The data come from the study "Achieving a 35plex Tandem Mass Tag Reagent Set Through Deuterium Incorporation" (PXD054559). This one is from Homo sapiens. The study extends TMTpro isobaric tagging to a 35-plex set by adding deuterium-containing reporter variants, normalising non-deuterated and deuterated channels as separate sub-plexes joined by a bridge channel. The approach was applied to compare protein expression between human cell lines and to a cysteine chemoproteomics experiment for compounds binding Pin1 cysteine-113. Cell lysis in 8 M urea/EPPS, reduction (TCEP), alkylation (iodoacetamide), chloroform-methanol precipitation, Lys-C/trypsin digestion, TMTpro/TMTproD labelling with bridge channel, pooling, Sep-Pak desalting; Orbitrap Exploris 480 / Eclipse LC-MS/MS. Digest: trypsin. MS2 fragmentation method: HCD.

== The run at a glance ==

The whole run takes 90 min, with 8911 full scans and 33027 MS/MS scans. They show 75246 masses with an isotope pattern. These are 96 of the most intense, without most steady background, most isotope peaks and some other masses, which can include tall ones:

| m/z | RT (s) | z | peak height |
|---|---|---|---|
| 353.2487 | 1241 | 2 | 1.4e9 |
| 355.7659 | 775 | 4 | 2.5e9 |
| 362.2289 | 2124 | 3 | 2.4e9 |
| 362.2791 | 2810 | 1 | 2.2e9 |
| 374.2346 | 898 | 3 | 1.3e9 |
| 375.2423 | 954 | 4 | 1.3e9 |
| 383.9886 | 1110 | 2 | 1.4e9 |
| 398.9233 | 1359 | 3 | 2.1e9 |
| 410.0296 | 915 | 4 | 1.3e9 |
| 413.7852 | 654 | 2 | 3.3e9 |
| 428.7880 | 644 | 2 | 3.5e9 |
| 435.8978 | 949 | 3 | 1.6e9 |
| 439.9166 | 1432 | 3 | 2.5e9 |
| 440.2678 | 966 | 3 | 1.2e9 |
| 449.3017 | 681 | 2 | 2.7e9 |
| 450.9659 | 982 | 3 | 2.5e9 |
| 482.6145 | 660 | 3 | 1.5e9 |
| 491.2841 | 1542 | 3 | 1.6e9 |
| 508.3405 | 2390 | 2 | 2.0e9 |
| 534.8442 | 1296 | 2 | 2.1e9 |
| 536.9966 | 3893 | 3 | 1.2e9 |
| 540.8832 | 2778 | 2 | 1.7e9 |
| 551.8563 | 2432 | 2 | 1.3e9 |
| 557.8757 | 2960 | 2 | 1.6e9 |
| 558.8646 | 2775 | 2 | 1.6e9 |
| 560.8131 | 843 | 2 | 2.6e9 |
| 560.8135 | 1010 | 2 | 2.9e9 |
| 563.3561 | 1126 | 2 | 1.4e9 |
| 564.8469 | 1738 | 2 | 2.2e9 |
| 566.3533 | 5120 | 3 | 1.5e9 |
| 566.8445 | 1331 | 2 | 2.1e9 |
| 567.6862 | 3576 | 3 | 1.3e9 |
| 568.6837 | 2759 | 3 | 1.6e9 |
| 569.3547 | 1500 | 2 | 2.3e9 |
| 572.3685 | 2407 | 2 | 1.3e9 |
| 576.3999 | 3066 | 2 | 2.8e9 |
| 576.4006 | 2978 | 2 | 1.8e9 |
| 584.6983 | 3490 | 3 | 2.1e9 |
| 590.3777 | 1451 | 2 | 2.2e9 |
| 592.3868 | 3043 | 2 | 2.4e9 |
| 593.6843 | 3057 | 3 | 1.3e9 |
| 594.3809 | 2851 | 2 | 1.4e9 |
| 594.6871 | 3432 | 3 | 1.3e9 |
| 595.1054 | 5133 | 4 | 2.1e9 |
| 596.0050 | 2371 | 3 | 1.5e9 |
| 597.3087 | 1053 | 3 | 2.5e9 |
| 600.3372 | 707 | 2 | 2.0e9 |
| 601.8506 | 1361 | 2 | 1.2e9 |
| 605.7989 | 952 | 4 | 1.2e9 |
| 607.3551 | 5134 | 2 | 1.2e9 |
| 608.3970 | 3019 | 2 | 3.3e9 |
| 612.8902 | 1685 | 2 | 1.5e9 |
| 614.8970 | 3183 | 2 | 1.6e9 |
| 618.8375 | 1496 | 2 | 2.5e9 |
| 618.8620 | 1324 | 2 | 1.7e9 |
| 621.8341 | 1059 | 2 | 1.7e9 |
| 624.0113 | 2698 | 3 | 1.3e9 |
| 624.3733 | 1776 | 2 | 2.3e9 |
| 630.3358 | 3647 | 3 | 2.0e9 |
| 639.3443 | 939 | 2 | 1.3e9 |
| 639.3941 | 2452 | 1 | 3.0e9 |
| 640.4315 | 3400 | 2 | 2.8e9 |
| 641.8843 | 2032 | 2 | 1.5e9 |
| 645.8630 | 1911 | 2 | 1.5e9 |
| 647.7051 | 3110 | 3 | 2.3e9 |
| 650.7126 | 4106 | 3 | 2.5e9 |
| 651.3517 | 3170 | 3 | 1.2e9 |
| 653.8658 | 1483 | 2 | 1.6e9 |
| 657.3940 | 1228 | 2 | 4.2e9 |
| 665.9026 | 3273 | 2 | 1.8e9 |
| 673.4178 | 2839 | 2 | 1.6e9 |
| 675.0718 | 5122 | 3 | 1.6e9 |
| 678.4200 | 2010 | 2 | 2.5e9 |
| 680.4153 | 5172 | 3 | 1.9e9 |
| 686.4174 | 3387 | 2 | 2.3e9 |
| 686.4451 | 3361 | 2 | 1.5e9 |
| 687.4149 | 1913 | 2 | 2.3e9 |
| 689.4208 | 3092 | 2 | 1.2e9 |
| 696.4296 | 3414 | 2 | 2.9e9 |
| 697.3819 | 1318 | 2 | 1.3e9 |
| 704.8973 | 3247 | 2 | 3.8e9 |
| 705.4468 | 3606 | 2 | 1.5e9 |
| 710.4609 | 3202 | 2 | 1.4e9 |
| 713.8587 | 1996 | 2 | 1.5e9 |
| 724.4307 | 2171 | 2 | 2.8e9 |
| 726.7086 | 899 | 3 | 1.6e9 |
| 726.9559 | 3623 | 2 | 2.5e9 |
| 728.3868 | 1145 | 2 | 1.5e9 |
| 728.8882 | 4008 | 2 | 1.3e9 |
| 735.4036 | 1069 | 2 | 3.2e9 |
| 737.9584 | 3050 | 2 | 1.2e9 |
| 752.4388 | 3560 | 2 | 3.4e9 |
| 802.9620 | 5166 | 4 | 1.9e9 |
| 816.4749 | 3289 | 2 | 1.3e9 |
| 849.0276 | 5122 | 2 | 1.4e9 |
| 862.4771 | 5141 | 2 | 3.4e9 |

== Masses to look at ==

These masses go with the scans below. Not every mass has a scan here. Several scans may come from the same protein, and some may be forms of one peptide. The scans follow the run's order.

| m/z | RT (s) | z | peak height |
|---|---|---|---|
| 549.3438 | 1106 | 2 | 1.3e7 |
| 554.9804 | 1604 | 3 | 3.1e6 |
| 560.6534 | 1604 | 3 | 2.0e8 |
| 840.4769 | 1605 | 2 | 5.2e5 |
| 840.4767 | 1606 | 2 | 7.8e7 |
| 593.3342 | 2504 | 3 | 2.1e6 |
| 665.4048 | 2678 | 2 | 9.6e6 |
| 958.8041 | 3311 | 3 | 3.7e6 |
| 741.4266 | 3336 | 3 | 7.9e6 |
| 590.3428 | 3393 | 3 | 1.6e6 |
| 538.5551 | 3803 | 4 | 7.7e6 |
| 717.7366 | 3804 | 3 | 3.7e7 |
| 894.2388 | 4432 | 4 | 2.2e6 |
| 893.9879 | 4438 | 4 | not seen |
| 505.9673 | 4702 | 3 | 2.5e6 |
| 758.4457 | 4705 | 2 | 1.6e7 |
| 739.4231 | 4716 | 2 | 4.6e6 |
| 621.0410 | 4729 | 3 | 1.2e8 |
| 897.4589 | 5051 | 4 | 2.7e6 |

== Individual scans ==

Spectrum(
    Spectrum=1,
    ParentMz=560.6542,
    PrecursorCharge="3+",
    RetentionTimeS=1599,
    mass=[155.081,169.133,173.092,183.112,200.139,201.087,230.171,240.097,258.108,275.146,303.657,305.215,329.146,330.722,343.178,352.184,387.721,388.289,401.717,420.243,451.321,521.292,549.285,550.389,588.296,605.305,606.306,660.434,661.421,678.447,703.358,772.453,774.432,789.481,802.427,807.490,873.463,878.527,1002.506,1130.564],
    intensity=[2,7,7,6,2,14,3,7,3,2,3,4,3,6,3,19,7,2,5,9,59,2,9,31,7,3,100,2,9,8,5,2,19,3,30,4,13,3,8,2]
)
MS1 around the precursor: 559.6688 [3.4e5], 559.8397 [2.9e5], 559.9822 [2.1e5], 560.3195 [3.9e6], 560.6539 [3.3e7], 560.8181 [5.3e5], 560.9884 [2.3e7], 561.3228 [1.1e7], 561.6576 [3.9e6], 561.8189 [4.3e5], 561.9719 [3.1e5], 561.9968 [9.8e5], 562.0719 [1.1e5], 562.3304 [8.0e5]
Peptide call: (tmtpro)-DEGPVAEQVK(tmtpro) [firm]
From: Ataxin-2-like protein (ATXN2L, Q8WWM7)
Annotation:
451.321 → y1 +K(tmtpro)
550.389 → y2 +V
678.447 → y3 +Q
807.490 → y4 +E
878.527 → y5 +A
420.243 → b1 +(tmtpro)-D
549.285 → b2 +E
606.306 → b3 +G
703.358 → b4 +P
802.427 → b5 +V
873.463 → b6 +A
1002.506 → b7 +E
1130.564 → b8 +Q
660.434 → y3-18
661.421 → y3-17
789.481 → y4-18
588.296 → b3-18
521.292 → a2
774.432 → a5
155.081 → int GP
173.092 → int AE-28
201.087 → int AE
240.097 → int EQ-18
258.108 → int EQ
329.146 → int AEQ
305.215 → whole tag

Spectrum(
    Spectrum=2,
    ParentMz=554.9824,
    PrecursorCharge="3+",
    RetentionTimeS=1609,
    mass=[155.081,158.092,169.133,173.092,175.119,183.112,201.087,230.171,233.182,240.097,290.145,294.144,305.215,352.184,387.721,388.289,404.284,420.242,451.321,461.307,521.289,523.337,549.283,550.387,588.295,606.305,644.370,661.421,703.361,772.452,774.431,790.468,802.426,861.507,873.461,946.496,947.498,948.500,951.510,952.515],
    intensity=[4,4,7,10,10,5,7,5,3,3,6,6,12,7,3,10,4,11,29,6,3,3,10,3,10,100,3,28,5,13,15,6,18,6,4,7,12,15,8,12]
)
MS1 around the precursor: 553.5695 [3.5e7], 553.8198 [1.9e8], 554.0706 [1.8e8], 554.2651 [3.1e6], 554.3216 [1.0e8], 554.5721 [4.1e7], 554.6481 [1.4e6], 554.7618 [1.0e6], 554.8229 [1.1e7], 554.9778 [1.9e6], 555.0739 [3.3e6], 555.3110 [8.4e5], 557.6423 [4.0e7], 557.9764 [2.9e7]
Peptide call: (tmtpro)-DEGPVAEQ(-nh3)VK(tmtpro) [tentative]
From: Ataxin-2-like protein (ATXN2L, Q8WWM7), if the peptide is right
Annotation:
451.321 → y1 +K(tmtpro)
550.387 → y2 +V
661.421 → y3 +Q(-nh3)
790.468 → y4 +E
861.507 → y5 +A
420.242 → b1 +(tmtpro)-D
549.283 → b2 +E
606.305 → b3 +G
703.361 → b4 +P
802.426 → b5 +V
873.461 → b6 +A
772.452 → y4-18
588.295 → b3-18
521.289 → a2
774.431 → a5
155.081 → int GP
173.092 → int AE-28
201.087 → int AE
305.215 → whole tag

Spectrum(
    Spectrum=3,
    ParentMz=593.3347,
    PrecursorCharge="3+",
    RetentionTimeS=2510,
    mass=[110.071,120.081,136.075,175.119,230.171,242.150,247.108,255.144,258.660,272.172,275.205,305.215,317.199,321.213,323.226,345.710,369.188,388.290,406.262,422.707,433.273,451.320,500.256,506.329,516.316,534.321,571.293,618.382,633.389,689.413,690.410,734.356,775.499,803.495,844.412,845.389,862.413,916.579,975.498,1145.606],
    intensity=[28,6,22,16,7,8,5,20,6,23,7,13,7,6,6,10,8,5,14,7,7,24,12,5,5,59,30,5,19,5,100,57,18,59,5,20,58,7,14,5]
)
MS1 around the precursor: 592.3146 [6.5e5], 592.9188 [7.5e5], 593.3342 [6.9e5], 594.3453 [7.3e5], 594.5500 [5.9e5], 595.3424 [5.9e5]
Peptide call: (tmtpro)-TQVGLIQYANNPR [firm]
From: Integrin alpha-2 (ITGA2, P17301)
Annotation:
175.119 → y1 +R
272.172 → y2 +P
500.256 → y4 +NN
571.293 → y5 +A
734.356 → y6 +Y
862.413 → y7 +Q
975.498 → y8 +I
1145.606 → y10 +GL
406.262 → b1 +(tmtpro)-T
534.321 → b2 +Q
633.389 → b3 +V
690.410 → b4 +G
803.495 → b5 +L
916.579 → b6 +I
255.144 → y2-17
369.188 → y3-17
845.389 → y7-17
506.329 → a2
775.499 → a5
242.150 → int IQ
136.075 → imm(Y)
305.215 → whole tag

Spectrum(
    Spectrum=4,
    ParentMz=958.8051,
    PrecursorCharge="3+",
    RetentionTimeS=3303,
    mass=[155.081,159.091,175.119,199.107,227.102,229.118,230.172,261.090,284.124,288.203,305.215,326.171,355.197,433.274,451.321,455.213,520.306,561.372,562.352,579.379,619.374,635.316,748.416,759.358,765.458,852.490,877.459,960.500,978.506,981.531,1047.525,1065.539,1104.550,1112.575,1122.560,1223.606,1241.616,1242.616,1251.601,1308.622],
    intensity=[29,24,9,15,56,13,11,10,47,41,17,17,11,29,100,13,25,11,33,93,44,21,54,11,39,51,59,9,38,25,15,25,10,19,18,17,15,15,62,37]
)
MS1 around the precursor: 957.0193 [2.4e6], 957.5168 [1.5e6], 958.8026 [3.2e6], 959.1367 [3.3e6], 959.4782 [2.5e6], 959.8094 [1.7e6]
Peptide call: (tmtpro)-QSVEETSGEGPEVEMESWQK(tmtpro) [firm]
From: Centrosomal protein of 85 kDa (CEP85, Q6P2H3)
Annotation:
451.321 → y1 +K(tmtpro)
579.379 → y2 +Q
765.458 → y3 +W
852.490 → y4 +S
981.531 → y5 +E
1112.575 → y6 +M
1241.616 → y7 +E
433.274 → b1 +(tmtpro)-Q
520.306 → b2 +S
619.374 → b3 +V
748.416 → b4 +E
877.459 → b5 +E
978.506 → b6 +T
1065.539 → b7 +S
1122.560 → b8 +G
1251.601 → b9 +E
1308.622 → b10 +G
561.372 → y2-18
562.352 → y2-17
1223.606 → y7-18
960.500 → b6-18
1047.525 → b7-18
1104.550 → b8-18
155.081 → int GP
199.107 → int PE-28
227.102 → int PE
229.118 → int VE
261.090 → int EM
284.124 → int EGP
326.171 → int PEV
455.213 → int PEVE
159.091 → imm(W)
305.215 → whole tag
1242.616 → y7+i

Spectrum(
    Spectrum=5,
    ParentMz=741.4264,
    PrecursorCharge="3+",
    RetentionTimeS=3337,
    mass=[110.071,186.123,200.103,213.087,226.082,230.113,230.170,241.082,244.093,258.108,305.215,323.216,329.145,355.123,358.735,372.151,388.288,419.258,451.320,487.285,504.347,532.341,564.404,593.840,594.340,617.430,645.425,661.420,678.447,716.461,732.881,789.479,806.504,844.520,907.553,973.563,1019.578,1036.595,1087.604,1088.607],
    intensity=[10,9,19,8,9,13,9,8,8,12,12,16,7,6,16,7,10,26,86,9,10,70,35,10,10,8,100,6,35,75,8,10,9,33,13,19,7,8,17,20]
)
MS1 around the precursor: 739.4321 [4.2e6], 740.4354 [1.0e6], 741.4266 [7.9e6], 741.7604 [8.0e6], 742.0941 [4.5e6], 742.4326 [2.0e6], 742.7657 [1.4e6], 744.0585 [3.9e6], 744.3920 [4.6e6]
Peptide call: (tmtpro)-NLLAQENVETQNLK(tmtpro) [firm]
From: Afadin- and alpha-actinin-binding protein (SSX2IP, Q9Y2D8)
Annotation:
451.320 → y1 +K(tmtpro)
564.404 → y2 +L
678.447 → y3 +N
806.504 → y4 +Q
907.553 → y5 +T
1036.595 → y6 +E
419.258 → b1 +(tmtpro)-N
532.341 → b2 +L
645.425 → b3 +L
716.461 → b4 +A
844.520 → b5 +Q
973.563 → b6 +E
1087.604 → b7 +N
661.420 → y3-17
789.479 → y4-17
1019.578 → y6-17
504.347 → a2
617.430 → a3
200.103 → int AQ
226.082 → int EN-18
230.113 → int TQ
244.093 → int EN
258.108 → int QE
329.145 → int AQE
372.151 → int QEN
305.215 → whole tag
1088.607 → b7+i

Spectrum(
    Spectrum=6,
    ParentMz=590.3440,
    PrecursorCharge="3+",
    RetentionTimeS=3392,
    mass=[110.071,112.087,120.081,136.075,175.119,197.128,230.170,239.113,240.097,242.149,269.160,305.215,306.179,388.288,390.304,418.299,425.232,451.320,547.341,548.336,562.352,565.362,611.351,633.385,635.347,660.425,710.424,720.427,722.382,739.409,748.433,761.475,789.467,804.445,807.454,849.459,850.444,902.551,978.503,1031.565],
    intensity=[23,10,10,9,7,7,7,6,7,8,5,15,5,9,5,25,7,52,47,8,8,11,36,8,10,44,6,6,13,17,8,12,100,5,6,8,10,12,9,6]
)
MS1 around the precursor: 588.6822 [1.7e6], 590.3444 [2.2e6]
Peptide call: (tmtpro)-LELEIQQC(cam)K(tmtpro) [firm]
From: Afadin- and alpha-actinin-binding protein (SSX2IP, Q9Y2D8)
Annotation:
451.320 → y1 +K(tmtpro)
611.351 → y2 +C(cam)
306.179 → y2(2+)
739.409 → y3 +Q
418.299 → b1 +(tmtpro)-L
547.341 → b2 +E
660.425 → b3 +L
789.467 → b4 +E
902.551 → b5 +I
722.382 → y3-17
849.459 → y4-18
850.444 → y4-17
390.304 → a1
761.475 → a4
242.149 → int IQ
305.215 → whole tag

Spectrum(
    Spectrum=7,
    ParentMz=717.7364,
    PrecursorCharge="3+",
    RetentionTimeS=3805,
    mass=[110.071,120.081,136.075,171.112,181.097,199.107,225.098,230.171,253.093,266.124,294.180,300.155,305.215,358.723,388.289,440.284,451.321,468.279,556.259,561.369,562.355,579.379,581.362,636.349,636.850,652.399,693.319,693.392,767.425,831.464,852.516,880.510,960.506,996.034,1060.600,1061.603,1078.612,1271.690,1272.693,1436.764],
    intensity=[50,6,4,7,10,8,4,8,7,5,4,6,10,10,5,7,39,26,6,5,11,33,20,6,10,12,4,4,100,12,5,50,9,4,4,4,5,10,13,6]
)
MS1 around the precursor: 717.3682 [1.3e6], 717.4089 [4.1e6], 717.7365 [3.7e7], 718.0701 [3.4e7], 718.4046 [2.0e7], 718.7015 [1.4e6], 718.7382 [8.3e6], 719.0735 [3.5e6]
Peptide call: (tmtpro)-YLADLPTLEDHQK(tmtpro) [firm]
From: Centrosomal protein of 85 kDa (CEP85, Q6P2H3)
Annotation:
451.321 → y1 +K(tmtpro)
579.379 → y2 +Q
358.723 → y3(2+) +H
831.464 → y4 +D
960.506 → y5 +E
1271.690 → y8 +PTL
636.349 → y8(2+)
468.279 → b1 +(tmtpro)-Y
581.362 → b2 +L
652.399 → b3 +A
767.425 → b4 +D
880.510 → b5 +L
1078.612 → b7 +PT
561.369 → y2-18
562.355 → y2-17
1060.600 → b7-18
440.284 → a1
852.516 → a5
171.112 → int PT-28
181.097 → int PT-18
199.107 → int PT
225.098 → int DH-28
253.093 → int DH
266.124 → int HQ
300.155 → int LAD
556.259 → int PTLED
693.319 → int PTLEDH
110.071 → imm(H)
136.075 → imm(Y)
305.215 → whole tag
636.850 → y8(2+)+i
1061.603 → b7-18+i
1272.693 → y8+i

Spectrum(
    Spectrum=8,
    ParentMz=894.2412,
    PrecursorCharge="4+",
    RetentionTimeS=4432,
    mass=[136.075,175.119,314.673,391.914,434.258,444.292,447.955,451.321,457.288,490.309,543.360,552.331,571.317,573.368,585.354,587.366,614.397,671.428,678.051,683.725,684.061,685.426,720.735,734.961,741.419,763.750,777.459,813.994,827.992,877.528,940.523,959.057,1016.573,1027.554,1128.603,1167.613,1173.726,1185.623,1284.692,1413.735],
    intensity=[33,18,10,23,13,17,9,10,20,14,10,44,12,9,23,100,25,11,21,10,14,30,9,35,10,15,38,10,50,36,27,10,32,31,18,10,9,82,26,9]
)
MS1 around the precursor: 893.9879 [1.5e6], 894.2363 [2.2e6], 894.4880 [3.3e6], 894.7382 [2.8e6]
Peptide call: (tmtpro)-EHGLK(tmtpro)PVVGEVYDQEVGTSYYAVAVVR as its M+1 isotope [firm]
From: Melanotransferrin (MELTF, P08582)
Annotation:
175.119 → y1 +R
444.292 → y4 +AVV
543.360 → y5 +V
614.397 → y6 +A
777.459 → y7 +Y
940.523 → y8 +Y
1027.554 → y9 +S
1128.603 → y10 +T
1185.623 → y11 +G
1284.692 → y12 +V
1413.735 → y13 +E
434.258 → b1 +(tmtpro)-E
571.317 → b2 +H
314.673 → b3(2+) +G
741.419 → b4 +L
1173.726 → b5 +K(tmtpro)
587.366 → b5(2+)
391.914 → b5(3+)
685.426 → b7(2+) +PV
457.288 → b7(3+)
734.961 → b8(2+) +V
490.309 → b8(3+)
827.992 → b10(2+) +GE
552.331 → b10(3+)
877.528 → b11(2+) +V
585.354 → b11(3+)
959.057 → b12(2+) +Y
1016.573 → b13(2+) +D
678.051 → b13(3+)
720.735 → b14(3+) +Q
763.750 → b15(3+) +E
1167.613 → y11-18
136.075 → imm(Y)

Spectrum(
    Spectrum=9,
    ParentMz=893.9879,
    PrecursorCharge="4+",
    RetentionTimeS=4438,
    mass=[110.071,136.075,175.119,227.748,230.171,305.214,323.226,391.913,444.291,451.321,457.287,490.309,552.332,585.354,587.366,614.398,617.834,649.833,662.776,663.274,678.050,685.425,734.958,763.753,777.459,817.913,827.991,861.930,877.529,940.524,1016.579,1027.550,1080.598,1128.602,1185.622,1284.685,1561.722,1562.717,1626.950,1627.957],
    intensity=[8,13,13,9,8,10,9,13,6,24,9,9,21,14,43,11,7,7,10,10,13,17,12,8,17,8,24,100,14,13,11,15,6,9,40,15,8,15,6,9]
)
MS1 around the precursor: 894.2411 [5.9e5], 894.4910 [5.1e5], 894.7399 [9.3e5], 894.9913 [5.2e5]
Peptide call: (tmtpro)-EHGLK(tmtpro)PVVGEVYDQEVGTSYYAVAVVR [firm]
From: Melanotransferrin (MELTF, P08582)
Annotation:
175.119 → y1 +R
444.291 → y4 +AVV
614.398 → y6 +AV
777.459 → y7 +Y
940.524 → y8 +Y
1027.550 → y9 +S
1128.602 → y10 +T
1185.622 → y11 +G
1284.685 → y12 +V
587.366 → b5(2+)
391.913 → b5(3+)
685.425 → b7(2+) +PV
457.287 → b7(3+)
734.958 → b8(2+) +V
490.309 → b8(3+)
827.991 → b10(2+) +GE
552.332 → b10(3+)
877.529 → b11(2+) +V
585.354 → b11(3+)
1016.579 → b13(2+) +YD
678.050 → b13(3+)
1080.598 → b14(2+) +Q
763.753 → b15(3+) +E
110.071 → imm(H)
136.075 → imm(Y)
305.214 → whole tag

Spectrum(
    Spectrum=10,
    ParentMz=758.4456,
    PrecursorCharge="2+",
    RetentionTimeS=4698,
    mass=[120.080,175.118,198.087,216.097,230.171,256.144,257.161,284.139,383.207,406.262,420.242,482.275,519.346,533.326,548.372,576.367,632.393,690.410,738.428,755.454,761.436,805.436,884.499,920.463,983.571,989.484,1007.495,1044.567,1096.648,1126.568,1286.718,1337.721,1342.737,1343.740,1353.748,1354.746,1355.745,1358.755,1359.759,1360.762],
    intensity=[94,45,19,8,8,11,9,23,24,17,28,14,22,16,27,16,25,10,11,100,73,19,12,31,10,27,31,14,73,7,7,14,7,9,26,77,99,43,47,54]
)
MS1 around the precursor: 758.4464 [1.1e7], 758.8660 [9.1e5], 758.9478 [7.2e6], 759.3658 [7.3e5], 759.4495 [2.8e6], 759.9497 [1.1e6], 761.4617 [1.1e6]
Peptide call: (tmtpro)-DLVEPWVVVR [firm]
From: Ephrin type-B receptor 4 (EPHB4, P54760)
Annotation:
175.118 → y1 +R
755.454 → y6
884.499 → y7 +E
983.571 → y8 +V
1096.648 → y9 +L
420.242 → b1 +(tmtpro)-D
533.326 → b2 +L
632.393 → b3 +V
761.436 → b4 +E
1044.567 → b6 +PW
257.161 → y2-17
738.428 → y6-17
383.207 → int PWV
482.275 → int PWVV

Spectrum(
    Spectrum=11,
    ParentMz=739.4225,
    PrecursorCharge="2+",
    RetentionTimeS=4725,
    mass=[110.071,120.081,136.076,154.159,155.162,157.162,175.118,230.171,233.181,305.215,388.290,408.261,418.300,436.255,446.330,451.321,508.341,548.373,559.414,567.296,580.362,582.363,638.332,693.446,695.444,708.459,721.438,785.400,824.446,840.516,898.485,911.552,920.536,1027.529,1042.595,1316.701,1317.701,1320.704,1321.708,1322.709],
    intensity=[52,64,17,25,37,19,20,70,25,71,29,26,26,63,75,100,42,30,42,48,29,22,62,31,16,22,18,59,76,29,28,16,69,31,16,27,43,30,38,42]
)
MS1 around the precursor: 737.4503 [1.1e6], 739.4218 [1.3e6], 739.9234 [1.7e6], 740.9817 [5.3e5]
Peptide call: (tmtpro)-MMAFLEK(tmtpro) [firm]
From: Protein SHQ1 homolog (SHQ1, Q6PI26)
Annotation:
451.321 → y1 +K(tmtpro)
580.362 → y2 +E
693.446 → y3 +L
840.516 → y4 +F
911.552 → y5 +A
1042.595 → y6 +M
436.255 → b1 +(tmtpro)-M
567.296 → b2 +M
638.332 → b3 +A
785.400 → b4 +F
898.485 → b5 +L
1027.529 → b6 +E
408.261 → a1
120.081 → imm(F)
305.215 → whole tag

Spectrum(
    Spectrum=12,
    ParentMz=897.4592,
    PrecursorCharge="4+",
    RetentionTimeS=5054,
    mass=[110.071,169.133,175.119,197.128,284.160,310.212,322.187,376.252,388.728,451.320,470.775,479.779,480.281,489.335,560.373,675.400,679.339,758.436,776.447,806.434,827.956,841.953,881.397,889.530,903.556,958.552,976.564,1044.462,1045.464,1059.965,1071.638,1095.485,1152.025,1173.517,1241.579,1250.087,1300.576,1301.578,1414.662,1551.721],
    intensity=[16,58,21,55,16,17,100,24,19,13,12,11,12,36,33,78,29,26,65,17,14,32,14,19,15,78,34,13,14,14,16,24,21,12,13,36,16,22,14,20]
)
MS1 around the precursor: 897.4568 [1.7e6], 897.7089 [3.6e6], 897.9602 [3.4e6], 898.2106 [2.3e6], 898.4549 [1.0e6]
Peptide call: (tmtpro)-AIADTLSIPVIANGGSHDHIQQYSDIEDFR [good]
From: tRNA-dihydrouridine(20) synthase [NAD(P)+]-like (DUS2, Q9NX74)
Annotation:
175.119 → y1 +R
322.187 → y2 +F
679.339 → y5 +IED
881.397 → y7 +SD
1044.462 → y8 +Y
1300.576 → y10 +QQ
376.252 → b1 +(tmtpro)-A
489.335 → b2 +I
560.373 → b3 +A
675.400 → b4 +D
776.447 → b5 +T
889.530 → b6 +L
976.564 → b7 +S
758.436 → b5-18
958.552 → b7-18
1071.638 → b8-18
169.133 → int PV-28
197.128 → int PV
310.212 → int IPV
110.071 → imm(H)
1045.464 → y8+i
1301.578 → y10+i

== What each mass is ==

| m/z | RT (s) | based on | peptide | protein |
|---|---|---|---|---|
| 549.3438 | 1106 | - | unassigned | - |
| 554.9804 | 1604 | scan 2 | (tmtpro)-DEGPVAEQ(-nh3)VK(tmtpro) (only a guess) | ATXN2L, if the peptide is right |
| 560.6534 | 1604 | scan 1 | (tmtpro)-DEGPVAEQVK(tmtpro) | ATXN2L |
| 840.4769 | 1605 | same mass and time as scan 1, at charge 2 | (tmtpro)-DEGPVAEQVK(tmtpro) | ATXN2L |
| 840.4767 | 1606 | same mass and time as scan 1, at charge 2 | (tmtpro)-DEGPVAEQVK(tmtpro) | ATXN2L |
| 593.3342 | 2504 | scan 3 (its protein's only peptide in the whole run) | (tmtpro)-TQVGLIQYANNPR | ITGA2 (rests on one peptide) |
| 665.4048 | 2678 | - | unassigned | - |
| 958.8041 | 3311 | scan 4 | (tmtpro)-QSVEETSGEGPEVEMESWQK(tmtpro) | CEP85 |
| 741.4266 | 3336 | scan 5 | (tmtpro)-NLLAQENVETQNLK(tmtpro) | SSX2IP |
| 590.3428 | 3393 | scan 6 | (tmtpro)-LELEIQQC(cam)K(tmtpro) | SSX2IP |
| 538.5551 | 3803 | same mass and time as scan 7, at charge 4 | (tmtpro)-YLADLPTLEDHQK(tmtpro) | CEP85 |
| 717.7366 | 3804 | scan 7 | (tmtpro)-YLADLPTLEDHQK(tmtpro) | CEP85 |
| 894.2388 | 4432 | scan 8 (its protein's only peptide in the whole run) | (tmtpro)-EHGLK(tmtpro)PVVGEVYDQEVGTSYYAVAVVR as its M+1 isotope | MELTF (rests on one peptide) |
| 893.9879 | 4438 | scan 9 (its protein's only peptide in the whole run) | (tmtpro)-EHGLK(tmtpro)PVVGEVYDQEVGTSYYAVAVVR | MELTF (rests on one peptide) |
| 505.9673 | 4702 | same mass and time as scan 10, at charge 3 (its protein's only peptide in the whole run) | (tmtpro)-DLVEPWVVVR | EPHB4 (rests on one peptide) |
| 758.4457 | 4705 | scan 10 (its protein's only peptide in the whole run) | (tmtpro)-DLVEPWVVVR | EPHB4 (rests on one peptide) |
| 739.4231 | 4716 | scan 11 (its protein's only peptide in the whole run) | (tmtpro)-MMAFLEK(tmtpro) | SHQ1 (rests on one peptide) |
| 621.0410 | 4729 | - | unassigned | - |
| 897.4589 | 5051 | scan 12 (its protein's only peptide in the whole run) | (tmtpro)-AIADTLSIPVIANGGSHDHIQQYSDIEDFR | DUS2 (rests on one peptide) |

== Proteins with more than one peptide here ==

- Scans 4 and 7: 2 peptides of Centrosomal protein of 85 kDa (CEP85, Q6P2H3). These scans cover residues 482-494 and 555-574 of its 762 residues.
- Scans 5 and 6: 2 peptides of Afadin- and alpha-actinin-binding protein (SSX2IP, Q9Y2D8). These scans cover residues 113-126 and 386-394 of its 614 residues.